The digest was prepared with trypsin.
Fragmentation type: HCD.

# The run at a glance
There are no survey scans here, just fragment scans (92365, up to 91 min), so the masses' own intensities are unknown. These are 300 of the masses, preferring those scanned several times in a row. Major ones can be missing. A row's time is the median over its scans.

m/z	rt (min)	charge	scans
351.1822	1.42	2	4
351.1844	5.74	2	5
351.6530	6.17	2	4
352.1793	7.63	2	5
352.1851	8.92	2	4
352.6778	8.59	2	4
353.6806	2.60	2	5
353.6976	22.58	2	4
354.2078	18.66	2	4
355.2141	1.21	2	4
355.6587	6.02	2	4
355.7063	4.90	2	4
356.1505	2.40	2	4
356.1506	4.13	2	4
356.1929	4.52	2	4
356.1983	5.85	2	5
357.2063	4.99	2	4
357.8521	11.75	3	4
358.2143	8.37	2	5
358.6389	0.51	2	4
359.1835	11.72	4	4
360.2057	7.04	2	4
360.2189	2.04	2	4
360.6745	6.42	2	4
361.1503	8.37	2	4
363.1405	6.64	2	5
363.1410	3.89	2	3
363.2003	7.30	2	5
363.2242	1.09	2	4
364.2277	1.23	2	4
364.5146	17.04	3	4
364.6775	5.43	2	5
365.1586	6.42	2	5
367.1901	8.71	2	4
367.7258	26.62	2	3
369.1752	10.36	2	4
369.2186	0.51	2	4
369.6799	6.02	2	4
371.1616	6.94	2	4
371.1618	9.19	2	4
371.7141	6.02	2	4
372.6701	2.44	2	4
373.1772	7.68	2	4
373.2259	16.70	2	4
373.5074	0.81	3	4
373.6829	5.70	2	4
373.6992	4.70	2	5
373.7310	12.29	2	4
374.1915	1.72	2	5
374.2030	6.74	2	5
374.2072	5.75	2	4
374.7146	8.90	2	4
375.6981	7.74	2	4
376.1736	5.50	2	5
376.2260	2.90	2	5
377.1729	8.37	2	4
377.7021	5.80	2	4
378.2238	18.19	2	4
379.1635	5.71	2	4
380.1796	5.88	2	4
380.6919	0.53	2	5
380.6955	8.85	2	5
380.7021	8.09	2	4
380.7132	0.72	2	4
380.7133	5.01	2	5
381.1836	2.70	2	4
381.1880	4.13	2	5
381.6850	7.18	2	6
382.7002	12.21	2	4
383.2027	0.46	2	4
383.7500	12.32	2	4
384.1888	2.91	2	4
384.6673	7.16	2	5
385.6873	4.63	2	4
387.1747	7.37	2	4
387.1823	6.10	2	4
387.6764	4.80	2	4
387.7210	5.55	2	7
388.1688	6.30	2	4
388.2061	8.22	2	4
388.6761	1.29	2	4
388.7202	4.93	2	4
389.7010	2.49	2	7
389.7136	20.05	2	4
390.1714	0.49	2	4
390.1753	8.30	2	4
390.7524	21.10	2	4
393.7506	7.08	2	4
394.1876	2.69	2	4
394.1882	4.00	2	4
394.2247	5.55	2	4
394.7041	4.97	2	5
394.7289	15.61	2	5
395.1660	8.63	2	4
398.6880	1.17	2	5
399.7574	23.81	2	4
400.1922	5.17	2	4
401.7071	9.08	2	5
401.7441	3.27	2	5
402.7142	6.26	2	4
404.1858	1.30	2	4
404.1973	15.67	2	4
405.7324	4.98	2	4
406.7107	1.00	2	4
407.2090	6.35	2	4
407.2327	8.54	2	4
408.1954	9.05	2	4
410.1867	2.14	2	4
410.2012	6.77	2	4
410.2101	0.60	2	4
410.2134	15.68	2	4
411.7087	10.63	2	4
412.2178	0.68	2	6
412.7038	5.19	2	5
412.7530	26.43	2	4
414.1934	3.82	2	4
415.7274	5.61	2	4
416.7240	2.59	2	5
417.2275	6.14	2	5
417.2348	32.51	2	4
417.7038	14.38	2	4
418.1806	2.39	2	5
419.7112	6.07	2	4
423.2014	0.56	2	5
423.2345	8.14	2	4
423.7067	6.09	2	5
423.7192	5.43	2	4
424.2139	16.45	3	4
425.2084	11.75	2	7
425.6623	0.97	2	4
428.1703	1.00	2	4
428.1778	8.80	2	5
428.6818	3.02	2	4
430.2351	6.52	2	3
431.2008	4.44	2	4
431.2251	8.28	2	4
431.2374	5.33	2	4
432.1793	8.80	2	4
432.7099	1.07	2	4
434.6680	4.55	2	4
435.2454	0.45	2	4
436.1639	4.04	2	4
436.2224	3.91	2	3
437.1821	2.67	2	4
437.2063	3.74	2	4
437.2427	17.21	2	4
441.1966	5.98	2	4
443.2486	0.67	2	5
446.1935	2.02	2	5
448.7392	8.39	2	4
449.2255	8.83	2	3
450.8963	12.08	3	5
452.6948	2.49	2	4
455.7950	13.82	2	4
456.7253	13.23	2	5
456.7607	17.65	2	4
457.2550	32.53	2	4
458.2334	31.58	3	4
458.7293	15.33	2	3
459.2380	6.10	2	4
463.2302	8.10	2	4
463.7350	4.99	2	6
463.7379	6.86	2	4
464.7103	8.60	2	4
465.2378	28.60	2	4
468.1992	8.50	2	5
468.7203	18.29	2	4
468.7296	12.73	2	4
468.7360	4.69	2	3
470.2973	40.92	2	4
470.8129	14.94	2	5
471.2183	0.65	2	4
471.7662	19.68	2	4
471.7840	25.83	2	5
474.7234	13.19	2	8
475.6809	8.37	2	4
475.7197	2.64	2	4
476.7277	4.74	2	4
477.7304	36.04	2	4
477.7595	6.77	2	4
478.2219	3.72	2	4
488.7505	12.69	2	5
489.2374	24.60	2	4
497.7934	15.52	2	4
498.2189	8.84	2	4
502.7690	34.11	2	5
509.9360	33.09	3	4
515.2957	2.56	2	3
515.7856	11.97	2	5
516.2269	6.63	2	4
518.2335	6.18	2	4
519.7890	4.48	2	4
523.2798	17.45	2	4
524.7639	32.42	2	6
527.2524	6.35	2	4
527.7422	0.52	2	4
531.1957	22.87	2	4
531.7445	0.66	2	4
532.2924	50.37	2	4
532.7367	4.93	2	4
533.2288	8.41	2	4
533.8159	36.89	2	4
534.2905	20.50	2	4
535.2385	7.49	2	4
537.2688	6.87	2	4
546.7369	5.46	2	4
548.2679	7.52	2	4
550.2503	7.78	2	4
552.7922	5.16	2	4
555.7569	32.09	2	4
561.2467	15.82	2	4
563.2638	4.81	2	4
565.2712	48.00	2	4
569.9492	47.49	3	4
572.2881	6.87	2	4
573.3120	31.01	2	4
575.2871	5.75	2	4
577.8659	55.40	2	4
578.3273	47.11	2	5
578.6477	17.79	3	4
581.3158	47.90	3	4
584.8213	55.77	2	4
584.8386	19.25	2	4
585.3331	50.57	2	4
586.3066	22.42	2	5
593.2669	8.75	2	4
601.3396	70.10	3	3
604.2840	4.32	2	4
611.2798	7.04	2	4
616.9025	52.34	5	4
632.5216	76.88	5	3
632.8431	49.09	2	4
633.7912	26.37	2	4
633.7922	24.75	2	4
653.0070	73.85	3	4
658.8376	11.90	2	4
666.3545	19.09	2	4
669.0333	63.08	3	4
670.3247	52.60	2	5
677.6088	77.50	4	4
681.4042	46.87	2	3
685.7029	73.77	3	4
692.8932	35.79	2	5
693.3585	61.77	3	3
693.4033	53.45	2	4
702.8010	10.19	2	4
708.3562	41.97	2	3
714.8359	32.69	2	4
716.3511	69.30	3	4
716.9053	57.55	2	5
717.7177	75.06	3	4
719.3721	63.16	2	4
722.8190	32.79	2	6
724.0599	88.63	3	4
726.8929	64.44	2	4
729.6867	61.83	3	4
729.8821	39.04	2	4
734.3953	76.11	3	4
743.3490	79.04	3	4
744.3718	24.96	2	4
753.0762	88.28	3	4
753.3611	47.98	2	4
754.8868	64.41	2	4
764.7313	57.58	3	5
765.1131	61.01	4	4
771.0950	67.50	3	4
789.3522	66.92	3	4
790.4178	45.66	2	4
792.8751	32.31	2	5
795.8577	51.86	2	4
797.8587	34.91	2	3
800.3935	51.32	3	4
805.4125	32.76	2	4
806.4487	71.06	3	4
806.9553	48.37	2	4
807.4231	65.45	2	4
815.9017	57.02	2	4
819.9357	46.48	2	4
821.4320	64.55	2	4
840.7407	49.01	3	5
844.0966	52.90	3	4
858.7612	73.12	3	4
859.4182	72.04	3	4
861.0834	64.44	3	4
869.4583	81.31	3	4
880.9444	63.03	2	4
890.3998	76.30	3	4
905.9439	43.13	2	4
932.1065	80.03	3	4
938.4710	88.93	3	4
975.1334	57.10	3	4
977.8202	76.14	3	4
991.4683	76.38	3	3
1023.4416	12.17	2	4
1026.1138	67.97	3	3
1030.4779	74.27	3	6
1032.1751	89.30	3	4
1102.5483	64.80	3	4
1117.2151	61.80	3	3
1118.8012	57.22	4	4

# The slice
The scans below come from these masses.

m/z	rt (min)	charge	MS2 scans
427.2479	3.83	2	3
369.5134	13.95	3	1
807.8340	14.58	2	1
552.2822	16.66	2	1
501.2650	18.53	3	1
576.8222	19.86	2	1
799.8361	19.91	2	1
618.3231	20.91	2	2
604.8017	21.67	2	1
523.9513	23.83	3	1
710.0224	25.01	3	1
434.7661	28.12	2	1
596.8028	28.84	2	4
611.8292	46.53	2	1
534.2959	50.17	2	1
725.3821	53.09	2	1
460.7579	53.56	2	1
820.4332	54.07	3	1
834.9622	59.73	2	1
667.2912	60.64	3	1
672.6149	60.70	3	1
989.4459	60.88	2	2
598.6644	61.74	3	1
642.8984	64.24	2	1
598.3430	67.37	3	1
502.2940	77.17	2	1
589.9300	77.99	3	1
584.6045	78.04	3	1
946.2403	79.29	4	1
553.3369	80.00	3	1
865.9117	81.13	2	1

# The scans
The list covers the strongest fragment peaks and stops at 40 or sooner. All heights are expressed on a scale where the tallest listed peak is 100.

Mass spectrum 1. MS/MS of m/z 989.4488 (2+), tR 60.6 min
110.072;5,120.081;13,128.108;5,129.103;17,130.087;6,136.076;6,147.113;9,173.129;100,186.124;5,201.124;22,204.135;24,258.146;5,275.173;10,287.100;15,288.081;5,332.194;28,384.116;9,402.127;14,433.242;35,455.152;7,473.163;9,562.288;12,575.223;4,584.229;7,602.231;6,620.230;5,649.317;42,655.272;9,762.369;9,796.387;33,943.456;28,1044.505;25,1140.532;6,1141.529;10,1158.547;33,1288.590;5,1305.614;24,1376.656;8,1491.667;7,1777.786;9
Proposed peptide: TVGGGDDAFNTFFSETGAGK
Certainty: high
Next best: none
Peak identities:
110.072;5 "none",120.081;13 "immonium F",128.108;5 "none",129.103;17 "y1-H2O",130.087;6 "y1-NH3",136.076;6 "none",147.113;9 "y1",173.129;100 "a2",186.124;5 "y2-H2O",201.124;22 "b2",204.135;24 "y2",258.146;5 "b3",275.173;10 "y3",287.100;15 "int GGGD",288.081;5 "none",332.194;28 "y4",384.116;9 "none",402.127;14 "none",433.242;35 "y5",455.152;7 "none",473.163;9 "none",562.288;12 "y6",575.223;4 "none",584.229;7 "b7-H2O",602.231;6 "none",620.230;5 "none",649.317;42 "y7",655.272;9 "b8-H2O",762.369;9 "none",796.387;33 "y8",943.456;28 "y9",1044.505;25 "y10",1140.532;6 "y11-H2O",1141.529;10 "y11-NH3",1158.547;33 "y11",1288.590;5 "y12-NH3",1305.614;24 "y12",1376.656;8 "y13",1491.667;7 "none",1777.786;9 "y18"

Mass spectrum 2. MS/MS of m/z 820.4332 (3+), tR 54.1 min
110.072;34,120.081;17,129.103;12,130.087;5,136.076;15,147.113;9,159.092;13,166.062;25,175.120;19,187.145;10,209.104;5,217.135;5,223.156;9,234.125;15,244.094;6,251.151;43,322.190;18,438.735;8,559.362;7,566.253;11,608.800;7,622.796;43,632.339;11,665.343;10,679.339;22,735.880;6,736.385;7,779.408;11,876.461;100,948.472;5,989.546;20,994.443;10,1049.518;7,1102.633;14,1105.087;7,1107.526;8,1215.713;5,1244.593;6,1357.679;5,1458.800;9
Proposed peptide: IHAWVQEHGGEIIIPFSAAVER
Certainty: fairly high
Next best: none
Peak identities:
110.072;34 "immonium H",120.081;17 "immonium F",129.103;12 "none",130.087;5 "none",136.076;15 "none",147.113;9 "none",159.092;13 "immonium W",166.062;25 "none",175.120;19 "y1",187.145;10 "none",209.104;5 "int HA",217.135;5 "none",223.156;9 "a2",234.125;15 "none",244.094;6 "int GGE",251.151;43 "b2",322.190;18 "b3",438.735;8 "y8(2+)",559.362;7 "none",566.253;11 "none",608.800;7 "none",622.796;43 "b11(2+)",632.339;11 "y6",665.343;10 "none",679.339;22 "b12(2+)",735.880;6 "b13(2+)",736.385;7 "b13(2+) M+1",779.408;11 "y7",876.461;100 "y8",948.472;5 "none",989.546;20 "y9",994.443;10 "none",1049.518;7 "none",1102.633;14 "y10",1105.087;7 "y20(2+)",1107.526;8 "none",1215.713;5 "y11",1244.593;6 "b11",1357.679;5 "b12",1458.800;9 "y14"

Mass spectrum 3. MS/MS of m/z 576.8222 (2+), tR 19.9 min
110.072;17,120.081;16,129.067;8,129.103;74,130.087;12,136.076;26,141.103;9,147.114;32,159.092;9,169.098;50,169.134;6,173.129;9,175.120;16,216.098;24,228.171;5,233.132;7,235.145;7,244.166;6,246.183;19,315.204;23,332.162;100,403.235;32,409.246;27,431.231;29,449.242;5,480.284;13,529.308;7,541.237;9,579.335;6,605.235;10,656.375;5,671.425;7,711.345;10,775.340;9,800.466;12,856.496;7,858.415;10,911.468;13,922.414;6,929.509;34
Proposed peptide: KIDLELEHR
Certainty: fairly high
Next best: none
Peak identities:
110.072;17 "immonium H",120.081;16 "none",129.067;8 "none",129.103;74 "none",130.087;12 "none",136.076;26 "none",141.103;9 "none",147.114;32 "none",159.092;9 "none",169.098;50 "none",169.134;6 "none",173.129;9 "none",175.120;16 "y1",216.098;24 "none",228.171;5 "none",233.132;7 "none",235.145;7 "none",244.166;6 "none",246.183;19 "none",315.204;23 "none",332.162;100 "none",403.235;32 "none",409.246;27 "none",431.231;29 "none",449.242;5 "none",480.284;13 "none",529.308;7 "none",541.237;9 "none",579.335;6 "none",605.235;10 "none",656.375;5 "none",671.425;7 "none",711.345;10 "none",775.340;9 "none",800.466;12 "none",856.496;7 "none",858.415;10 "none",911.468;13 "y7",922.414;6 "none",929.509;34 "none"

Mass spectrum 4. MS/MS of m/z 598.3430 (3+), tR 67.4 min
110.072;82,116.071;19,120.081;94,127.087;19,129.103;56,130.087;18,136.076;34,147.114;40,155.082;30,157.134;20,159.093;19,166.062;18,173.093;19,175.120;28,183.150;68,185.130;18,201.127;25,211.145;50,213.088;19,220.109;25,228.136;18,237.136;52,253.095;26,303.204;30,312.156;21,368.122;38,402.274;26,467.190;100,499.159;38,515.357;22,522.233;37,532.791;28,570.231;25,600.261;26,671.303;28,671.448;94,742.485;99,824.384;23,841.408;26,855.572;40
Proposed peptide: IANNEELGPLAGVLVGVK
Certainty: high
Next best: none
Peak identities:
110.072;82 "none",116.071;19 "none",120.081;94 "none",127.087;19 "none",129.103;56 "y1-H2O",130.087;18 "y1-NH3",136.076;34 "none",147.114;40 "y1",155.082;30 "none",157.134;20 "a2",159.093;19 "none",166.062;18 "none",173.093;19 "none",175.120;28 "none",183.150;68 "none",185.130;18 "b2",201.127;25 "none",211.145;50 "none",213.088;19 "none",220.109;25 "none",228.136;18 "int AGV",237.136;52 "none",253.095;26 "none",303.204;30 "y3",312.156;21 "none",368.122;38 "none",402.274;26 "y4",467.190;100 "none",499.159;38 "none",515.357;22 "y5",522.233;37 "none",532.791;28 "none",570.231;25 "none",600.261;26 "none",671.303;28 "b6",671.448;94 "y7",742.485;99 "y8",824.384;23 "b8-NH3",841.408;26 "b8",855.572;40 "y9"

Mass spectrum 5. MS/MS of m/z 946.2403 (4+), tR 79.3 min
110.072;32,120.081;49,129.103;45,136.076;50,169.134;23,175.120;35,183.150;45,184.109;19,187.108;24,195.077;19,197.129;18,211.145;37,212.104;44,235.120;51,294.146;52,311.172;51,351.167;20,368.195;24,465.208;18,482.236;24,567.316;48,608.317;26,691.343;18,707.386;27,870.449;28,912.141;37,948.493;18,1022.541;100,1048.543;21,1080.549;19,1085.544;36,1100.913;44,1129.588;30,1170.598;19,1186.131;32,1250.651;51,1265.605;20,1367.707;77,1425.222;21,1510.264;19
Proposed peptide: NPVGNPLAGIDPHEIVDTRPYTNLLSQYVTANFR
Certainty: fairly high
Next best: none
Peak identities:
110.072;32 "immonium H",120.081;49 "immonium F",129.103;45 "none",136.076;50 "immonium Y",169.134;23 "int PV-CO",175.120;35 "y1",183.150;45 "int PL-CO",184.109;19 "a2",187.108;24 "none",195.077;19 "b2-NH3",197.129;18 "int PV",211.145;37 "int PL",212.104;44 "b2",235.120;51 "int PH",294.146;52 "b3-NH3",311.172;51 "b3",351.167;20 "b4-NH3",368.195;24 "b4",465.208;18 "b5-NH3",482.236;24 "b5",567.316;48 "int PLAGID",608.317;26 "y5",691.343;18 "int PHEIVD",707.386;27 "y6",870.449;28 "y7",912.141;37 "y23(3+)",948.493;18 "none",1022.541;100 "y17(2+)",1048.543;21 "b11",1080.549;19 "none",1085.544;36 "y9",1100.913;44 "y29(3+)",1129.588;30 "y19(2+)",1170.598;19 "b22-NH3(2+)",1186.131;32 "y20(2+)",1250.651;51 "y21(2+)",1265.605;20 "none",1367.707;77 "y23(2+)",1425.222;21 "y24(2+)",1510.264;19 "y26(2+)"

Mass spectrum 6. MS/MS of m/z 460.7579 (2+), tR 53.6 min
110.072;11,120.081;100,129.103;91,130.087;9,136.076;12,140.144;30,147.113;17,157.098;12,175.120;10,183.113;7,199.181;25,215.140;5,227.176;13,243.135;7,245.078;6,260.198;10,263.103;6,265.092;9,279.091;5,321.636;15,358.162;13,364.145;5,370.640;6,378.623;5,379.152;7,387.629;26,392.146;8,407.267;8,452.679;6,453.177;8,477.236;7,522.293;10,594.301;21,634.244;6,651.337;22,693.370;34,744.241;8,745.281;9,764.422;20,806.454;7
Proposed peptide: GVIEDFLK
Certainty: high
Next best: none
Peak identities:
110.072;11 "none",120.081;100 "immonium F",129.103;91 "a2",130.087;9 "y1-NH3",136.076;12 "none",140.144;30 "none",147.113;17 "y1",157.098;12 "b2",175.120;10 "none",183.113;7 "none",199.181;25 "none",215.140;5 "int IE-CO",227.176;13 "none",243.135;7 "int IE",245.078;6 "int ED",260.198;10 "y2",263.103;6 "int DF",265.092;9 "none",279.091;5 "none",321.636;15 "none",358.162;13 "int IED",364.145;5 "none",370.640;6 "none",378.623;5 "none",379.152;7 "none",387.629;26 "none",392.146;8 "int EDF",407.267;8 "y3",452.679;6 "none",453.177;8 "none",477.236;7 "none",522.293;10 "y4",594.301;21 "none",634.244;6 "none",651.337;22 "y5",693.370;34 "none",744.241;8 "none",745.281;9 "none",764.422;20 "y6",806.454;7 "none"

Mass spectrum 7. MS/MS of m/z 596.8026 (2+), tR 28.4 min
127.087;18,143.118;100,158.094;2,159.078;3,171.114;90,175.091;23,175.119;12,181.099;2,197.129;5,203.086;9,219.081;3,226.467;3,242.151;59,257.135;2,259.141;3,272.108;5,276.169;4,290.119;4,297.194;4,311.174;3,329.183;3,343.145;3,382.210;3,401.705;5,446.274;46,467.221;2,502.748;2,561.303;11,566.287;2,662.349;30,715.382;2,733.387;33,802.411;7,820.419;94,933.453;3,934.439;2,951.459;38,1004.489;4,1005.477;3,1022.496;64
Proposed peptide: AVAMSATDGLTR
Certainty: high
Next best: none
Peak identities:
127.087;18 "none",143.118;100 "a2",158.094;2 "y1-NH3",159.078;3 "int SA",171.114;90 "b2",175.091;23 "int AM-CO",175.119;12 "y1",181.099;2 "none",197.129;5 "none",203.086;9 "int AM",219.081;3 "int MS",226.467;3 "none",242.151;59 "b3",257.135;2 "none",259.141;3 "y2-NH3",272.108;5 "int AMS-H2O",276.169;4 "y2",290.119;4 "int AMS",297.194;4 "none",311.174;3 "none",329.183;3 "none",343.145;3 "none",382.210;3 "none",401.705;5 "y8-H2O(2+)",446.274;46 "y4",467.221;2 "none",502.748;2 "y10-H2O(2+)",561.303;11 "y5",566.287;2 "none",662.349;30 "y6",715.382;2 "y7-H2O",733.387;33 "y7",802.411;7 "y8-H2O",820.419;94 "y8",933.453;3 "y9-H2O",934.439;2 "y9-NH3",951.459;38 "y9",1004.489;4 "y10-H2O",1005.477;3 "y10-NH3",1022.496;64 "y10"

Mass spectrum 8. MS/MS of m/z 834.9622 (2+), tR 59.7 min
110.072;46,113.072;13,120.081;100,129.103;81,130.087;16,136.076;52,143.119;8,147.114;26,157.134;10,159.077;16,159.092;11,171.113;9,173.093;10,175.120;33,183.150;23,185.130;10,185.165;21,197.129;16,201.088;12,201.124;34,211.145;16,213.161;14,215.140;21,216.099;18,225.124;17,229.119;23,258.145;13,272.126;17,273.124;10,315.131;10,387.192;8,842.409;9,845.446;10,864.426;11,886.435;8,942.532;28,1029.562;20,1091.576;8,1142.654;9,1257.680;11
Proposed peptide: VIAQDLSPESLLVER
Certainty: medium
Next best: VIAQDLSPESILVER (very low)
The I/L forms fit the peaks equally well.
Peak identities, taking the likeliest candidate:
110.072;46 "none",113.072;13 "none",120.081;100 "none",129.103;81 "none",130.087;16 "none",136.076;52 "none",143.119;8 "none",147.114;26 "none",157.134;10 "none",159.077;16 "none",159.092;11 "none",171.113;9 "none",173.093;10 "none",175.120;33 "y1",183.150;23 "none",185.130;10 "none",185.165;21 "a2",197.129;16 "none",201.088;12 "none",201.124;34 "none",211.145;16 "none",213.161;14 "b2",215.140;21 "none",216.099;18 "none",225.124;17 "none",229.119;23 "none",258.145;13 "none",272.126;17 "none",273.124;10 "none",315.131;10 "none",387.192;8 "none",842.409;9 "none",845.446;10 "none",864.426;11 "none",886.435;8 "none",942.532;28 "y8",1029.562;20 "y9",1091.576;8 "none",1142.654;9 "y10",1257.680;11 "y11"

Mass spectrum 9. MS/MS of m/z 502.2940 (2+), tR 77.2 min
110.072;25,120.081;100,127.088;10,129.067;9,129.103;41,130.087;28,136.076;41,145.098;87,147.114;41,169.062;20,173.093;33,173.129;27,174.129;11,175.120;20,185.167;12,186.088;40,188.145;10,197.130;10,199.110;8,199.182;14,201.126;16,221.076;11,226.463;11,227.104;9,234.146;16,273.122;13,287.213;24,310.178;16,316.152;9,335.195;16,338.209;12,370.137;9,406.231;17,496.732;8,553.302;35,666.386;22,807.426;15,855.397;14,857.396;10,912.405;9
Proposed peptide: (pyro)-QLILFATSK
Certainty: high
Next best: none
Peak identities:
110.072;25 "none",120.081;100 "immonium F",127.088;10 "none",129.067;9 "none",129.103;41 "y1-H2O",130.087;28 "y1-NH3",136.076;41 "none",145.098;87 "none",147.114;41 "y1",169.062;20 "none",173.093;33 "none",173.129;27 "none",174.129;11 "none",175.120;20 "none",185.167;12 "none",186.088;40 "none",188.145;10 "none",197.130;10 "a2",199.110;8 "none",199.182;14 "none",201.126;16 "none",221.076;11 "none",226.463;11 "none",227.104;9 "none",234.146;16 "y2",273.122;13 "none",287.213;24 "none",310.178;16 "none",316.152;9 "none",335.195;16 "y3",338.209;12 "b3",370.137;9 "none",406.231;17 "y4",496.732;8 "none",553.302;35 "y5",666.386;22 "y6",807.426;15 "none",855.397;14 "none",857.396;10 "none",912.405;9 "none"

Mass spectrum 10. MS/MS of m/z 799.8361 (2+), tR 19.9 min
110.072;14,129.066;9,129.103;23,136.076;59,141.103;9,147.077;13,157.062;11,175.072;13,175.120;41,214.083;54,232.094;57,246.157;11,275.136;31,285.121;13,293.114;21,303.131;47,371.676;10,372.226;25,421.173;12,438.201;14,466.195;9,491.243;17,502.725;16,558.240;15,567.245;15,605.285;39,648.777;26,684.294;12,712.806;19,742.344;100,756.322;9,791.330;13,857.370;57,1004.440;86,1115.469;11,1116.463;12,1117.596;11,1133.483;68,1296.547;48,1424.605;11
Proposed peptide: SSGAYEFDHNNMAR
Certainty: high
Next best: none
Peak identities:
110.072;14 "immonium H",129.066;9 "int GA",129.103;23 "none",136.076;59 "immonium Y",141.103;9 "none",147.077;13 "a2",157.062;11 "b2-H2O",175.072;13 "b2",175.120;41 "y1",214.083;54 "b3-H2O",232.094;57 "b3",246.157;11 "y2",275.136;31 "a4",285.121;13 "b4-H2O",293.114;21 "int YE",303.131;47 "b4",371.676;10 "none",372.226;25 "none",421.173;12 "int GAYE",438.201;14 "a5",466.195;9 "b5",491.243;17 "y4",502.725;16 "y8(2+)",558.240;15 "y9-H2O(2+)",567.245;15 "y9(2+)",605.285;39 "y5",648.777;26 "y10(2+)",684.294;12 "y11(2+)",712.806;19 "y12(2+)",742.344;100 "y6",756.322;9 "y13(2+)",791.330;13 "parent-NH3(2+)",857.370;57 "y7",1004.440;86 "y8",1115.469;11 "y9-H2O",1116.463;12 "y9-NH3",1117.596;11 "none",1133.483;68 "y9",1296.547;48 "y10",1424.605;11 "y12"

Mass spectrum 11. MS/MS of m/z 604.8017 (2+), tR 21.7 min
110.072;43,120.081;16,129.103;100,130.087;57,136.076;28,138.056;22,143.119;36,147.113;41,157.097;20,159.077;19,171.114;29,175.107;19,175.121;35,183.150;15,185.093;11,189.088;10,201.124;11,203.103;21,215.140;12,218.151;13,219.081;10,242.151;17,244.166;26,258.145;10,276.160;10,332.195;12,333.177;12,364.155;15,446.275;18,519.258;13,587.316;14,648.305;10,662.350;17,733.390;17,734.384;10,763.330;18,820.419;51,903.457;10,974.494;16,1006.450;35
Against scan 7, this peptide measures about 16.00 Da heavier. Recurring here: that scan's b2, b3, y1, y4, y6, y7 and y8.
Proposed peptide: AVAM(ox)SATDGLTR
Certainty: high
Next best: none
Peak identities:
110.072;43 "none",120.081;16 "none",129.103;100 "none",130.087;57 "none",136.076;28 "none",138.056;22 "none",143.119;36 "a2",147.113;41 "none",157.097;20 "none",159.077;19 "none",171.114;29 "b2",175.107;19 "none",175.121;35 "y1",183.150;15 "none",185.093;11 "none",189.088;10 "none",201.124;11 "none",203.103;21 "none",215.140;12 "none",218.151;13 "none",219.081;10 "none",242.151;17 "b3",244.166;26 "none",258.145;10 "none",276.160;10 "none",332.195;12 "none",333.177;12 "none",364.155;15 "none",446.275;18 "y4",519.258;13 "none",587.316;14 "none",648.305;10 "b7",662.350;17 "y6",733.390;17 "y7",734.384;10 "none",763.330;18 "b8",820.419;51 "y8",903.457;10 "y9-CH4SO",974.494;16 "y10-CH4SO",1006.450;35 "none"

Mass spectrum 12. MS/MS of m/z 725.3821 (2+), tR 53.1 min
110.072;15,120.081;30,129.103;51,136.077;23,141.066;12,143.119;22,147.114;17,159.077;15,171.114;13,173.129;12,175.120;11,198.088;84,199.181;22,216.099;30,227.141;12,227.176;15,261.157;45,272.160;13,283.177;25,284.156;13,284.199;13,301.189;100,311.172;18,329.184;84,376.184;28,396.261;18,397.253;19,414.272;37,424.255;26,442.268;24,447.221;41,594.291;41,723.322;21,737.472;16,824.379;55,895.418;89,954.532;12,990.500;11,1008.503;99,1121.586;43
Proposed peptide: GTGLILATEFADNK
Certainty: high
Next best: none
Peak identities:
110.072;15 "none",120.081;30 "immonium F",129.103;51 "y1-H2O",136.077;23 "none",141.066;12 "b2-H2O",143.119;22 "int GL-CO",147.114;17 "y1",159.077;15 "b2",171.114;13 "int GL",173.129;12 "none",175.120;11 "none",198.088;84 "b3-H2O",199.181;22 "int LI-CO",216.099;30 "b3",227.141;12 "none",227.176;15 "int LI",261.157;45 "y2",272.160;13 "int TGL",283.177;25 "none",284.156;13 "none",284.199;13 "int GLI",301.189;100 "a4",311.172;18 "b4-H2O",329.184;84 "b4",376.184;28 "y3",396.261;18 "none",397.253;19 "none",414.272;37 "a5",424.255;26 "b5-H2O",442.268;24 "b5",447.221;41 "y4",594.291;41 "y5",723.322;21 "none",737.472;16 "none",824.379;55 "y7",895.418;89 "y8",954.532;12 "none",990.500;11 "y9-H2O",1008.503;99 "y9",1121.586;43 "y10"

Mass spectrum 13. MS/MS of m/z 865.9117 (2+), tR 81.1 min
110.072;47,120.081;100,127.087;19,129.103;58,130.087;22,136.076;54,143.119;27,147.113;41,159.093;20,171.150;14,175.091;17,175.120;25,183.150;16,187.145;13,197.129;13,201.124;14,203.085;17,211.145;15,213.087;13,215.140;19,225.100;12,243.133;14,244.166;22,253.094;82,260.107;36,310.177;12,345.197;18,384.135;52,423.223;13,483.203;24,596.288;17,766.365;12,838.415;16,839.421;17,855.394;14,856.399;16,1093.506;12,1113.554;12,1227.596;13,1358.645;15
Proposed peptide: AMGIMNSFIN(deam)DIFEK
Certainty: fairly high
Next best: none
Peak identities:
110.072;47 "none",120.081;100 "immonium F",127.087;19 "none",129.103;58 "y1-H2O",130.087;22 "y1-NH3",136.076;54 "none",143.119;27 "none",147.113;41 "y1",159.093;20 "none",171.150;14 "none",175.091;17 "a2",175.120;25 "none",183.150;16 "none",187.145;13 "none",197.129;13 "none",201.124;14 "none",203.085;17 "b2",211.145;15 "none",213.087;13 "none",215.140;19 "none",225.100;12 "none",243.133;14 "none",244.166;22 "none",253.094;82 "none",260.107;36 "b3",310.177;12 "none",345.197;18 "none",384.135;52 "none",423.223;13 "y3",483.203;24 "none",596.288;17 "none",766.365;12 "y6",838.415;16 "none",839.421;17 "none",855.394;14 "none",856.399;16 "none",1093.506;12 "none",1113.554;12 "y9",1227.596;13 "y10",1358.645;15 "y11"

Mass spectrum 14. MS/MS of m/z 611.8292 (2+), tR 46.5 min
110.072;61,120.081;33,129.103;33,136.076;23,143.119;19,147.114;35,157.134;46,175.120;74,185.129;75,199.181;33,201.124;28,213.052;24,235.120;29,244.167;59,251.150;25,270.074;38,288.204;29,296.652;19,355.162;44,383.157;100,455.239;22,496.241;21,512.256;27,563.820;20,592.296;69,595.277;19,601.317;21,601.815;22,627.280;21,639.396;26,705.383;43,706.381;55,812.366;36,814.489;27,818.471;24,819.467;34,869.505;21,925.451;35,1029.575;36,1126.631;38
Proposed peptide: IAILNAN(deam)YMAK
Certainty: fairly high
Next best: IAILN(deam)ANYMAK (very low)
Localization is not certain.
Peak identities, taking the likeliest candidate:
110.072;61 "none",120.081;33 "none",129.103;33 "y1-H2O",136.076;23 "immonium Y",143.119;19 "none",147.114;35 "y1",157.134;46 "a2",175.120;74 "none",185.129;75 "b2",199.181;33 "none",201.124;28 "y2-NH3",213.052;24 "none",235.120;29 "none",244.167;59 "none",251.150;25 "none",270.074;38 "none",288.204;29 "none",296.652;19 "none",355.162;44 "none",383.157;100 "none",455.239;22 "none",496.241;21 "none",512.256;27 "y4",563.820;20 "none",592.296;69 "none",595.277;19 "none",601.317;21 "none",601.815;22 "none",627.280;21 "y5",639.396;26 "none",705.383;43 "none",706.381;55 "none",812.366;36 "y7",814.489;27 "none",818.471;24 "none",819.467;34 "none",869.505;21 "none",925.451;35 "y8",1029.575;36 "none",1126.631;38 "none"

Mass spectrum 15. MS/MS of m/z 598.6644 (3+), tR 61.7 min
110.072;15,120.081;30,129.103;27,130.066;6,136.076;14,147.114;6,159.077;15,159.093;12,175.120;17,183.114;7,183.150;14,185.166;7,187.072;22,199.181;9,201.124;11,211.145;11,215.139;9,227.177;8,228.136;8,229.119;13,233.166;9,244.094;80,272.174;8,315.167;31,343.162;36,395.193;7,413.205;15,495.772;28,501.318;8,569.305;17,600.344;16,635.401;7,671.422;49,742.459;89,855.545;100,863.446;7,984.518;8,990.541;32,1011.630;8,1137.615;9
Proposed peptide: LDTTIIFPEEHLLPR
Certainty: fairly high
Next best: none
Peak identities:
110.072;15 "immonium H",120.081;30 "immonium F",129.103;27 "none",130.066;6 "none",136.076;14 "none",147.114;6 "none",159.077;15 "none",159.093;12 "none",175.120;17 "y1",183.114;7 "none",183.150;14 "none",185.166;7 "none",187.072;22 "none",199.181;9 "none",201.124;11 "a2",211.145;11 "none",215.139;9 "none",227.177;8 "none",228.136;8 "none",229.119;13 "b2",233.166;9 "none",244.094;80 "none",272.174;8 "y2",315.167;31 "none",343.162;36 "none",395.193;7 "none",413.205;15 "b4-H2O",495.772;28 "y8(2+)",501.318;8 "none",569.305;17 "y9(2+)",600.344;16 "none",635.401;7 "y5",671.422;49 "none",742.459;89 "none",855.545;100 "none",863.446;7 "none",984.518;8 "none",990.541;32 "y8",1011.630;8 "none",1137.615;9 "y9"
Another precursor seems to contribute: DAGVIAGLNVLR (2+), giving b2 = 187.072 | b3 = 244.094 | b4 = 343.162 | y4 = 501.318 | y6 = 671.422 | y7 = 742.459 | y8 = 855.545 | y10 = 1011.630

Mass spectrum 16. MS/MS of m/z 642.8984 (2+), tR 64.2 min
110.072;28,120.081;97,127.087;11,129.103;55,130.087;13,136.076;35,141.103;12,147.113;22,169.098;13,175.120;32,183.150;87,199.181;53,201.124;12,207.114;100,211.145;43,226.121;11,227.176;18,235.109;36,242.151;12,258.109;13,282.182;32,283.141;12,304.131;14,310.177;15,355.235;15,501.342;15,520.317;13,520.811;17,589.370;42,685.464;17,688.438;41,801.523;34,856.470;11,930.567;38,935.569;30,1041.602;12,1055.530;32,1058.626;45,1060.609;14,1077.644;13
Proposed peptide: LIQELVTVITR
Certainty: high
Next best: none
Peak identities:
110.072;28 "none",120.081;97 "none",127.087;11 "none",129.103;55 "none",130.087;13 "none",136.076;35 "none",141.103;12 "none",147.113;22 "none",169.098;13 "none",175.120;32 "y1",183.150;87 "none",199.181;53 "a2",201.124;12 "none",207.114;100 "none",211.145;43 "none",226.121;11 "none",227.176;18 "b2",235.109;36 "none",242.151;12 "none",258.109;13 "none",282.182;32 "none",283.141;12 "none",304.131;14 "none",310.177;15 "none",355.235;15 "b3",501.342;15 "none",520.317;13 "none",520.811;17 "y9-H2O(2+)",589.370;42 "y5",685.464;17 "none",688.438;41 "y6",801.523;34 "y7",856.470;11 "none",930.567;38 "y8",935.569;30 "none",1041.602;12 "y9-NH3",1055.530;32 "none",1058.626;45 "y9",1060.609;14 "none",1077.644;13 "none"

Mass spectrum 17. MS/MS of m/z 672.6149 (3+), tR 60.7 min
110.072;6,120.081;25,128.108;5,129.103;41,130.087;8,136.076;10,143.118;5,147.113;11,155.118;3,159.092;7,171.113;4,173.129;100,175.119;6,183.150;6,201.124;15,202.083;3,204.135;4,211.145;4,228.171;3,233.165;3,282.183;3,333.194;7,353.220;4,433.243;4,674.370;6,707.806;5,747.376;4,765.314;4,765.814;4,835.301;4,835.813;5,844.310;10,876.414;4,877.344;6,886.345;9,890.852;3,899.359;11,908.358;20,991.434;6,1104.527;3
Proposed peptide: TVGGGDDAFNTFFSETGAGK and a calcium ion in place of two protons (+37.947 Da), position not fixed by the fragments
Certainty: low
Next best: none
Peak identities:
110.072;6 "none",120.081;25 "immonium F",128.108;5 "none",129.103;41 "y1-H2O",130.087;8 "y1-NH3",136.076;10 "none",143.118;5 "none",147.113;11 "y1",155.118;3 "none",159.092;7 "none",171.113;4 "none",173.129;100 "a2",175.119;6 "none",183.150;6 "none",201.124;15 "b2",202.083;3 "none",204.135;4 "y2",211.145;4 "none",228.171;3 "none",233.165;3 "none",282.183;3 "none",333.194;7 "none",353.220;4 "none",433.243;4 "y5",674.370;6 "none",707.806;5 "none",747.376;4 "none",765.314;4 "y14(2+)",765.814;4 "y14(2+) M+1",835.301;4 "none",835.813;5 "none",844.310;10 "none",876.414;4 "none",877.344;6 "none",886.345;9 "none",890.852;3 "none",899.359;11 "y18-H2O(2+)",908.358;20 "y18(2+)",991.434;6 "none",1104.527;3 "none"

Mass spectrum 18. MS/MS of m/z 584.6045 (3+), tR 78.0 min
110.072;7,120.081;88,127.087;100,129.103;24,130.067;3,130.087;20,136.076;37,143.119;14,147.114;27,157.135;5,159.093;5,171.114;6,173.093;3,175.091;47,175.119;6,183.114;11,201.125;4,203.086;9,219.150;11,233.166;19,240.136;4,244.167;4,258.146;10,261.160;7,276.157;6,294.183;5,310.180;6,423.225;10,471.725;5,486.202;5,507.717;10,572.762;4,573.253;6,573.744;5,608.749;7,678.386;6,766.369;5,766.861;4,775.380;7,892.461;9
Proposed peptide: AMGIMNSFINDIFEK, carrying a sodium ion in place of a proton (+21.982 Da) at an undetermined site
Certainty: low
Next best: KGHDGESEDNLFEFK (very low)
The evidence is split between these peptides.
Peak identities, taking the likeliest candidate:
110.072;7 "none",120.081;88 "immonium F",127.087;100 "none",129.103;24 "y1-H2O",130.067;3 "y2-NH3(2+)",130.087;20 "y1-NH3",136.076;37 "none",143.119;14 "int GI-CO",147.114;27 "y1",157.135;5 "none",159.093;5 "none",171.114;6 "int GI",173.093;3 "none",175.091;47 "a2",175.119;6 "none",183.114;11 "none",201.125;4 "none",203.086;9 "b2",219.150;11 "none",233.166;19 "int FI-CO",240.136;4 "none",244.167;4 "none",258.146;10 "y2-H2O",261.160;7 "int FI",276.157;6 "y2",294.183;5 "none",310.180;6 "none",423.225;10 "y3",471.725;5 "none",486.202;5 "none",507.717;10 "none",572.762;4 "none",573.253;6 "none",573.744;5 "none",608.749;7 "none",678.386;6 "none",766.369;5 "y13-H2O(2+)",766.861;4 "y13-NH3(2+)",775.380;7 "y13(2+)",892.461;9 "none"

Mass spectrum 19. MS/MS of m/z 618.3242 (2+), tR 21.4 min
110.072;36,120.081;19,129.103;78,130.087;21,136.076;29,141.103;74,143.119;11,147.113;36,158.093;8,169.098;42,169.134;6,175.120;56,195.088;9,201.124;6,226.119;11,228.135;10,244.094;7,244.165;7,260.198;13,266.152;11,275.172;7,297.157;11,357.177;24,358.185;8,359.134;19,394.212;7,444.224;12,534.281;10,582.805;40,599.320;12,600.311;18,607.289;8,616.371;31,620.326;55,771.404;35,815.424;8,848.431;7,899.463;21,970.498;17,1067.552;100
Proposed peptide: APPAGAPEVAAER
Certainty: high
Next best: none
Peak identities:
110.072;36 "none",120.081;19 "none",129.103;78 "none",130.087;21 "none",136.076;29 "none",141.103;74 "a2",143.119;11 "none",147.113;36 "none",158.093;8 "y1-NH3",169.098;42 "b2",169.134;6 "none",175.120;56 "y1",195.088;9 "none",201.124;6 "none",226.119;11 "int PAG",228.135;10 "none",244.094;7 "none",244.165;7 "none",260.198;13 "none",266.152;11 "b3",275.172;7 "none",297.157;11 "int PAGA",357.177;24 "none",358.185;8 "none",359.134;19 "none",394.212;7 "b5",444.224;12 "none",534.281;10 "y11(2+)",582.805;40 "y12(2+)",599.320;12 "none",600.311;18 "none",607.289;8 "none",616.371;31 "none",620.326;55 "none",771.404;35 "y7",815.424;8 "none",848.431;7 "none",899.463;21 "y9",970.498;17 "y10",1067.552;100 "y11"

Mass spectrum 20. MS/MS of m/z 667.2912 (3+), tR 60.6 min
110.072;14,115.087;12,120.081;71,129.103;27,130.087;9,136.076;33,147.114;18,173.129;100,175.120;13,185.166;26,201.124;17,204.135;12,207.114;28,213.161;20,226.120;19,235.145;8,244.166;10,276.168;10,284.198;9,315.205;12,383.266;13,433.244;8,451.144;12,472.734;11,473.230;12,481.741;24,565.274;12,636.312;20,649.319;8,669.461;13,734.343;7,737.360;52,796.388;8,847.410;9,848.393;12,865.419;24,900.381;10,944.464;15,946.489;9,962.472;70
Proposed peptide: none found

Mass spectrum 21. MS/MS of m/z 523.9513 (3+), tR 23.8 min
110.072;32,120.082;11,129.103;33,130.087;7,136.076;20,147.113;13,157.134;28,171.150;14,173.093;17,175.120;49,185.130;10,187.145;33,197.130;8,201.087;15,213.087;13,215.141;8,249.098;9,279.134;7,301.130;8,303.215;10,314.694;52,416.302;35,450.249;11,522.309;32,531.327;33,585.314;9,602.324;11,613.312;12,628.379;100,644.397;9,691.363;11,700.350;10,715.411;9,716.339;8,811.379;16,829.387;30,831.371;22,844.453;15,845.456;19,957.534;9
Proposed peptide: ALQHYSELPDIKR
Certainty: high
Next best: none
Peak identities:
110.072;32 "immonium H",120.082;11 "none",129.103;33 "none",130.087;7 "none",136.076;20 "immonium Y",147.113;13 "none",157.134;28 "a2",171.150;14 "none",173.093;17 "none",175.120;49 "y1",185.130;10 "b2",187.145;33 "none",197.130;8 "none",201.087;15 "none",213.087;13 "int PD",215.141;8 "none",249.098;9 "none",279.134;7 "none",301.130;8 "int HY",303.215;10 "y2",314.694;52 "y5(2+)",416.302;35 "y3",450.249;11 "b4",522.309;32 "none",531.327;33 "y4",585.314;9 "a5",602.324;11 "none",613.312;12 "b5",628.379;100 "y5",644.397;9 "none",691.363;11 "none",700.350;10 "b6",715.411;9 "none",716.339;8 "none",811.379;16 "b7-H2O",829.387;30 "b7",831.371;22 "none",844.453;15 "none",845.456;19 "none",957.534;9 "y8"

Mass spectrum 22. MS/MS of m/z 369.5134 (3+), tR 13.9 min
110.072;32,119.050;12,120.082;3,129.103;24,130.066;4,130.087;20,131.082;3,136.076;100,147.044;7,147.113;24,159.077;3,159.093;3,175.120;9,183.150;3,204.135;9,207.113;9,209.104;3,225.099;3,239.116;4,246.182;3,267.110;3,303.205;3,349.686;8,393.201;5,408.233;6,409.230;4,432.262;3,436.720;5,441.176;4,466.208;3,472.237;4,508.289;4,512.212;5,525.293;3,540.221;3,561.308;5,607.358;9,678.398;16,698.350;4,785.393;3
Proposed peptide: YASSHEWVK
Certainty: high
Next best: none
Peak identities:
110.072;32 "immonium H",119.050;12 "none",120.082;3 "none",129.103;24 "y1-H2O",130.066;4 "none",130.087;20 "y1-NH3",131.082;3 "int AS-CO",136.076;100 "immonium Y",147.044;7 "none",147.113;24 "y1",159.077;3 "int AS",159.093;3 "immonium W",175.120;9 "none",183.150;3 "none",204.135;9 "none",207.113;9 "a2",209.104;3 "none",225.099;3 "int SH",239.116;4 "int HE-CO",246.182;3 "y2",267.110;3 "int HE",303.205;3 "none",349.686;8 "y5(2+)",393.201;5 "y6(2+)",408.233;6 "none",409.230;4 "none",432.262;3 "y3",436.720;5 "y7(2+)",441.176;4 "int SSHE",466.208;3 "none",472.237;4 "y8(2+)",508.289;4 "none",512.212;5 "none",525.293;3 "none",540.221;3 "int SHEW",561.308;5 "y4",607.358;9 "none",678.398;16 "none",698.350;4 "none",785.393;3 "y6"

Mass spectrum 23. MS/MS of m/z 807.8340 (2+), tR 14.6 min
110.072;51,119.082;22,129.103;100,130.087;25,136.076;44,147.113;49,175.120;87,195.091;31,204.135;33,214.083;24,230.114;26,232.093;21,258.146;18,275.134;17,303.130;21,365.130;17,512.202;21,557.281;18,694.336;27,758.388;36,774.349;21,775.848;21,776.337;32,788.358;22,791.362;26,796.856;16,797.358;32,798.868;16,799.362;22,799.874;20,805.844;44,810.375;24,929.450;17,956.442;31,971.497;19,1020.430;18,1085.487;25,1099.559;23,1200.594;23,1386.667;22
Compared with scan 10, this peptide measures about 16.00 Da heavier. Shared peaks include that scan's b3, b4 and y1. Moved by the same mass: scan 10's y8 to 1020.430.
Proposed peptide: SSGAYEFDHNNM(ox)AR
Certainty: fairly high
Next best: none
Peak identities:
110.072;51 "immonium H",119.082;22 "none",129.103;100 "none",130.087;25 "none",136.076;44 "immonium Y",147.113;49 "none",175.120;87 "y1",195.091;31 "none",204.135;33 "none",214.083;24 "b3-H2O",230.114;26 "none",232.093;21 "b3",258.146;18 "none",275.134;17 "a4",303.130;21 "b4",365.130;17 "none",512.202;21 "none",557.281;18 "y5-CH4SO",694.336;27 "y6-CH4SO",758.388;36 "none",774.349;21 "none",775.848;21 "none",776.337;32 "none",788.358;22 "none",791.362;26 "none",796.856;16 "none",797.358;32 "none",798.868;16 "none",799.362;22 "none",799.874;20 "none",805.844;44 "none",810.375;24 "none",929.450;17 "none",956.442;31 "none",971.497;19 "none",1020.430;18 "y8",1085.487;25 "none",1099.559;23 "none",1200.594;23 "none",1386.667;22 "none"

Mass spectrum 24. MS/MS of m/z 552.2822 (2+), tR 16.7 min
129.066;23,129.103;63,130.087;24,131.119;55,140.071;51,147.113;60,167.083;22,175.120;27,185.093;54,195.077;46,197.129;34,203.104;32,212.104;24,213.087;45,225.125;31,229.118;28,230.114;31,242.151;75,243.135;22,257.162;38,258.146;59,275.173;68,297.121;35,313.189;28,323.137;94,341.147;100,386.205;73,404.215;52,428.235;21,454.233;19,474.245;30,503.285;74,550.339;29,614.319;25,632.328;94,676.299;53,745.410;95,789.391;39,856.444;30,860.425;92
Proposed peptide: ETQLEVEQK
Certainty: high
Next best: none
Peak identities:
129.066;23 "none",129.103;63 "y1-H2O",130.087;24 "y1-NH3",131.119;55 "none",140.071;51 "none",147.113;60 "y1",167.083;22 "none",175.120;27 "none",185.093;54 "none",195.077;46 "none",197.129;34 "none",203.104;32 "a2",212.104;24 "int TQ-H2O",213.087;45 "b2-H2O",225.125;31 "int LE-H2O",229.118;28 "int EV",230.114;31 "int TQ",242.151;75 "int QL",243.135;22 "int LE",257.162;38 "y2-H2O",258.146;59 "y2-NH3",275.173;68 "y2",297.121;35 "none",313.189;28 "none",323.137;94 "none",341.147;100 "b3-H2O",386.205;73 "y3-H2O",404.215;52 "y3",428.235;21 "y7-H2O(2+)",454.233;19 "b4-H2O",474.245;30 "none",503.285;74 "y4",550.339;29 "none",614.319;25 "y5-H2O",632.328;94 "y5",676.299;53 "none",745.410;95 "y6",789.391;39 "none",856.444;30 "y7-NH3",860.425;92 "none"

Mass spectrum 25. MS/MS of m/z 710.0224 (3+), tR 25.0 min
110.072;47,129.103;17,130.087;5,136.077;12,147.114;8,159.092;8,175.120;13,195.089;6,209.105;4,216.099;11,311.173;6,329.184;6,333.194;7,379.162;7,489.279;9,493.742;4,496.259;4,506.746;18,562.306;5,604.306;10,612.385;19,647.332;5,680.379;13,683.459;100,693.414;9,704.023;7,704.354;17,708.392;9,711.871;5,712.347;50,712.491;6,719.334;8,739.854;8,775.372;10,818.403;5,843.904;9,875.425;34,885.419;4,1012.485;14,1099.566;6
Proposed peptide: QSLLHAHDTLHGVDDNISR
Certainty: high
Next best: none
Peak identities:
110.072;47 "immonium H",129.103;17 "none",130.087;5 "none",136.077;12 "none",147.114;8 "none",159.092;8 "none",175.120;13 "y1",195.089;6 "int HG",209.105;4 "int HA",216.099;11 "b2",311.173;6 "b3-H2O",329.184;6 "b3",333.194;7 "none",379.162;7 "none",489.279;9 "y4",493.742;4 "b9-NH3(2+)",496.259;4 "none",506.746;18 "y9(2+)",562.306;5 "b5-NH3",604.306;10 "y5",612.385;19 "none",647.332;5 "none",680.379;13 "none",683.459;100 "none",693.414;9 "none",704.023;7 "parent-H2O(3+)",704.354;17 "parent-NH3(3+)",708.392;9 "none",711.871;5 "none",712.347;50 "none",712.491;6 "none",719.334;8 "y6",739.854;8 "y13(2+)",775.372;10 "y14(2+)",818.403;5 "y7",843.904;9 "y15(2+)",875.425;34 "y8",885.419;4 "b8-NH3",1012.485;14 "y9",1099.566;6 "b10-NH3"

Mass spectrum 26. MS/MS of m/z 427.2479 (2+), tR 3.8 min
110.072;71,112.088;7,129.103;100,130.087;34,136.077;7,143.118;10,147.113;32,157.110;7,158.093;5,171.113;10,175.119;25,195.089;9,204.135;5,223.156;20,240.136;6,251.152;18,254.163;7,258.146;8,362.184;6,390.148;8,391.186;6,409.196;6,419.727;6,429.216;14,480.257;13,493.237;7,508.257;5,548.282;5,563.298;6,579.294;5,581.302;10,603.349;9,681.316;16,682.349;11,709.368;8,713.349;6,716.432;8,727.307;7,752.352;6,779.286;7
Proposed peptide: HLEAGAKK
Certainty: high
Next best: none
Peak identities:
110.072;71 "immonium H",112.088;7 "none",129.103;100 "y1-H2O",130.087;34 "y1-NH3",136.077;7 "none",143.118;10 "none",147.113;32 "y1",157.110;7 "none",158.093;5 "none",171.113;10 "none",175.119;25 "none",195.089;9 "none",204.135;5 "none",223.156;20 "a2",240.136;6 "none",251.152;18 "b2",254.163;7 "none",258.146;8 "none",362.184;6 "b3-H2O",390.148;8 "none",391.186;6 "none",409.196;6 "none",419.727;6 "none",429.216;14 "none",480.257;13 "a5",493.237;7 "none",508.257;5 "b5",548.282;5 "none",563.298;6 "none",579.294;5 "b6",581.302;10 "none",603.349;9 "y6",681.316;16 "none",682.349;11 "none",709.368;8 "none",713.349;6 "none",716.432;8 "y7",727.307;7 "none",752.352;6 "none",779.286;7 "none"

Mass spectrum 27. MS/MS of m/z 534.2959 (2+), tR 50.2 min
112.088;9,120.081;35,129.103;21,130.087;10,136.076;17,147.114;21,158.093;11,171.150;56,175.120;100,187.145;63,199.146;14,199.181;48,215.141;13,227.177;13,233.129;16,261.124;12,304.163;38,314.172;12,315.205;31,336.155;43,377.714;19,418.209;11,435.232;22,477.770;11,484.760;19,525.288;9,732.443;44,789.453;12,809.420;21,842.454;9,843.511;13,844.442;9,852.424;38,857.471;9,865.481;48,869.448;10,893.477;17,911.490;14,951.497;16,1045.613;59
Proposed peptide: VVDLLAPYR and a sodium ion in place of a proton (+21.982 Da), position not fixed by the fragments
Certainty: medium
Next best: VVDILAPYR, carrying a sodium ion in place of a proton (+21.982 Da) at an undetermined site (very low)
The I/L forms fit the peaks equally well.
Peak identities, taking the likeliest candidate:
112.088;9 "immonium R-NH3",120.081;35 "none",129.103;21 "none",130.087;10 "none",136.076;17 "immonium Y",147.114;21 "none",158.093;11 "y1-NH3",171.150;56 "a2",175.120;100 "y1",187.145;63 "none",199.146;14 "b2",199.181;48 "int LL-CO",215.141;13 "none",227.177;13 "int LL",233.129;16 "int PY-CO",261.124;12 "int PY",304.163;38 "none",314.172;12 "none",315.205;31 "none",336.155;43 "b3",377.714;19 "none",418.209;11 "y3-NH3",435.232;22 "y3",477.770;11 "none",484.760;19 "y8(2+)",525.288;9 "parent-H2O(2+)",732.443;44 "y6",789.453;12 "none",809.420;21 "none",842.454;9 "none",843.511;13 "none",844.442;9 "none",852.424;38 "y7-NH3",857.471;9 "none",865.481;48 "a8",869.448;10 "y7",893.477;17 "b8",911.490;14 "none",951.497;16 "y8-NH3",1045.613;59 "none"

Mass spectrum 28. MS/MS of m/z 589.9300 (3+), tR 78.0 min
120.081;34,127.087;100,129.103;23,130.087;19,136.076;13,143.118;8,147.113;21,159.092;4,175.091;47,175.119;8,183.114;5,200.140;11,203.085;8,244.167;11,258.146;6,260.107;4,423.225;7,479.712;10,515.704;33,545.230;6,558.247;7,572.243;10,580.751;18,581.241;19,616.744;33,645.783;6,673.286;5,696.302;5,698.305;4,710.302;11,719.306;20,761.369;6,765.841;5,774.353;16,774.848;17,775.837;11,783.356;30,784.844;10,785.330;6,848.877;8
Proposed peptide: AMGIMNSFINDIFEK and a calcium ion in place of two protons (+37.947 Da), position not fixed by the fragments
Certainty: low
Next best: none
Peak identities:
120.081;34 "immonium F",127.087;100 "none",129.103;23 "y1-H2O",130.087;19 "y1-NH3",136.076;13 "none",143.118;8 "none",147.113;21 "y1",159.092;4 "none",175.091;47 "a2",175.119;8 "none",183.114;5 "none",200.140;11 "none",203.085;8 "b2",244.167;11 "none",258.146;6 "y2-H2O",260.107;4 "b3",423.225;7 "y3",479.712;10 "none",515.704;33 "none",545.230;6 "none",558.247;7 "none",572.243;10 "none",580.751;18 "none",581.241;19 "none",616.744;33 "none",645.783;6 "none",673.286;5 "none",696.302;5 "none",698.305;4 "y11(2+)",710.302;11 "none",719.306;20 "none",761.369;6 "none",765.841;5 "none",774.353;16 "y13-H2O(2+)",774.848;17 "y13-NH3(2+)",775.837;11 "none",783.356;30 "y13(2+)",784.844;10 "none",785.330;6 "none",848.877;8 "y14(2+)"

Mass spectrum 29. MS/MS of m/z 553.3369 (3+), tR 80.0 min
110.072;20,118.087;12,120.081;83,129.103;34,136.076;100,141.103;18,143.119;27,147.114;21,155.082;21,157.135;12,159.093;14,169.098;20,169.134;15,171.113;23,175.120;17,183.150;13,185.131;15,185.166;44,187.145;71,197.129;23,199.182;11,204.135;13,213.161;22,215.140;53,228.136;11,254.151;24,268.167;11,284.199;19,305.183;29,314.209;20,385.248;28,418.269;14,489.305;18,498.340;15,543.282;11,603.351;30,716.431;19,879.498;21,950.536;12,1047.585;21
Proposed peptide: TLVAILPAYLNALTGK
Certainty: high
Next best: none
Peak identities:
110.072;20 "none",118.087;12 "none",120.081;83 "none",129.103;34 "y1-H2O",136.076;100 "immonium Y",141.103;18 "int PA-CO",143.119;27 "int VA-CO",147.114;21 "y1",155.082;21 "none",157.135;12 "int AI-CO",159.093;14 "none",169.098;20 "int PA",169.134;15 "none",171.113;23 "int VA",175.120;17 "none",183.150;13 "none",185.131;15 "int AI",185.166;44 "int LV-CO",187.145;71 "a2",197.129;23 "b2-H2O",199.182;11 "none",204.135;13 "y2",213.161;22 "int LV",215.140;53 "b2",228.136;11 "int LN",254.151;24 "none",268.167;11 "none",284.199;19 "int LVA",305.183;29 "y3",314.209;20 "b3",385.248;28 "b4",418.269;14 "y4",489.305;18 "y5",498.340;15 "none",543.282;11 "none",603.351;30 "y6",716.431;19 "y7",879.498;21 "y8",950.536;12 "y9",1047.585;21 "y10"

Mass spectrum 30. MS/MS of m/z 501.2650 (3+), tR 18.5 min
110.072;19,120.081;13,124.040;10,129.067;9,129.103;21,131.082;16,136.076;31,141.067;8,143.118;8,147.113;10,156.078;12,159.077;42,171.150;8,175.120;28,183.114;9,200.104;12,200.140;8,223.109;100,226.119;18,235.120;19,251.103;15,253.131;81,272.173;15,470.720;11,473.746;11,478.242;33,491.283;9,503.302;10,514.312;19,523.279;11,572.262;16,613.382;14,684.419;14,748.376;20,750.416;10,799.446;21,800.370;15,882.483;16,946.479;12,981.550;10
Proposed peptide: TGAQVVM(ox)DAVNKPR
Certainty: high
Next best: none
Peak identities:
110.072;19 "none",120.081;13 "none",124.040;10 "none",129.067;9 "none",129.103;21 "none",131.082;16 "a2",136.076;31 "none",141.067;8 "b2-H2O",143.118;8 "none",147.113;10 "none",156.078;12 "none",159.077;42 "b2",171.150;8 "none",175.120;28 "y1",183.114;9 "none",200.104;12 "none",200.140;8 "none",223.109;100 "none",226.119;18 "none",235.120;19 "none",251.103;15 "none",253.131;81 "none",272.173;15 "y2",470.720;11 "none",473.746;11 "y8(2+)",478.242;33 "none",491.283;9 "y9-CH4SO(2+)",503.302;10 "none",514.312;19 "y4",523.279;11 "y9(2+)",572.262;16 "none",613.382;14 "y5",684.419;14 "y6",748.376;20 "none",750.416;10 "none",799.446;21 "y7",800.370;15 "b8-H2O",882.483;16 "y8-CH4SO",946.479;12 "y8",981.550;10 "y9-CH4SO"

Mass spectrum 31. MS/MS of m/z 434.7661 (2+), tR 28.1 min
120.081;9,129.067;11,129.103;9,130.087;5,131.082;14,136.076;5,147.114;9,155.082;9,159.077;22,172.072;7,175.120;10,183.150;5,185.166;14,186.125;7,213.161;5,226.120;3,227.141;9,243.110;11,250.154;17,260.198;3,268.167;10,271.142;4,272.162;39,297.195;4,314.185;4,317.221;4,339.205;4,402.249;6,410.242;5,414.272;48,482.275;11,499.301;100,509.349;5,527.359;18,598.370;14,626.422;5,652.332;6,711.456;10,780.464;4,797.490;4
Proposed peptide: AGNVLPGIK
Certainty: low
Next best: AGNVIPGIK (low)
The I/L forms fit the peaks equally well.
Peak identities, taking the likeliest candidate:
120.081;9 "none",129.067;11 "b2",129.103;9 "y1-H2O",130.087;5 "y1-NH3",131.082;14 "none",136.076;5 "none",147.114;9 "y1",155.082;9 "none",159.077;22 "none",172.072;7 "none",175.120;10 "none",183.150;5 "none",185.166;14 "none",186.125;7 "none",213.161;5 "none",226.120;3 "none",227.141;9 "none",243.110;11 "b3",250.154;17 "none",260.198;3 "y2",268.167;10 "int LPG",271.142;4 "int GNV",272.162;39 "none",297.195;4 "none",314.185;4 "none",317.221;4 "y3",339.205;4 "none",402.249;6 "none",410.242;5 "none",414.272;48 "y4",482.275;11 "none",499.301;100 "none",509.349;5 "none",527.359;18 "y5",598.370;14 "none",626.422;5 "y6",652.332;6 "none",711.456;10 "none",780.464;4 "y8-NH3",797.490;4 "y8"

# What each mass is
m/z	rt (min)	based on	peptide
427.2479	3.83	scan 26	HLEAGAKK
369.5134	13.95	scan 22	YASSHEWVK
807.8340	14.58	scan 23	SSGAYEFDHNNM(ox)AR
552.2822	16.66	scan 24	ETQLEVEQK
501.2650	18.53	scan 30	TGAQVVM(ox)DAVNKPR
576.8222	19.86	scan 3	KIDLELEHR
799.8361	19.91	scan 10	SSGAYEFDHNNMAR
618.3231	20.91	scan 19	APPAGAPEVAAER
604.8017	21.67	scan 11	AVAM(ox)SATDGLTR
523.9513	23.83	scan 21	ALQHYSELPDIKR
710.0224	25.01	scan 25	QSLLHAHDTLHGVDDNISR
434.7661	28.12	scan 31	AGNVLPGIK (I or L uncertain)
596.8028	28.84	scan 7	AVAMSATDGLTR
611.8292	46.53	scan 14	IAILNAN(deam)YMAK (site uncertain)
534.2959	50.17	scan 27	VVDLLAPYR plus a sodium ion in place of a proton (+21.982 Da), site not determined (I or L uncertain)
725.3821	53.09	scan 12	GTGLILATEFADNK
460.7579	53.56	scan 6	GVIEDFLK
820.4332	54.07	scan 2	IHAWVQEHGGEIIIPFSAAVER
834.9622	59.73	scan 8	VIAQDLSPESLLVER (I or L uncertain)
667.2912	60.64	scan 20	unknown
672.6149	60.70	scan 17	TVGGGDDAFNTFFSETGAGK with a calcium ion in place of two protons (+37.947 Da); the site is not settled (only a guess)
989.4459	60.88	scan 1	TVGGGDDAFNTFFSETGAGK
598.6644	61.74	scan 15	LDTTIIFPEEHLLPR
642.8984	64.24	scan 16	LIQELVTVITR
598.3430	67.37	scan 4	IANNEELGPLAGVLVGVK
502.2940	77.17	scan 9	(pyro)-QLILFATSK
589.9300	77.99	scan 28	AMGIMNSFINDIFEK plus a calcium ion in place of two protons (+37.947 Da), site not determined (only a guess)
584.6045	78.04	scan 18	AMGIMNSFINDIFEK + a sodium ion in place of a proton (+21.982 Da) (site open) (only a guess)
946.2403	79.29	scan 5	NPVGNPLAGIDPHEIVDTRPYTNLLSQYVTANFR
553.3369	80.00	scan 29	TLVAILPAYLNALTGK
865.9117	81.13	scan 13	AMGIMNSFIN(deam)DIFEK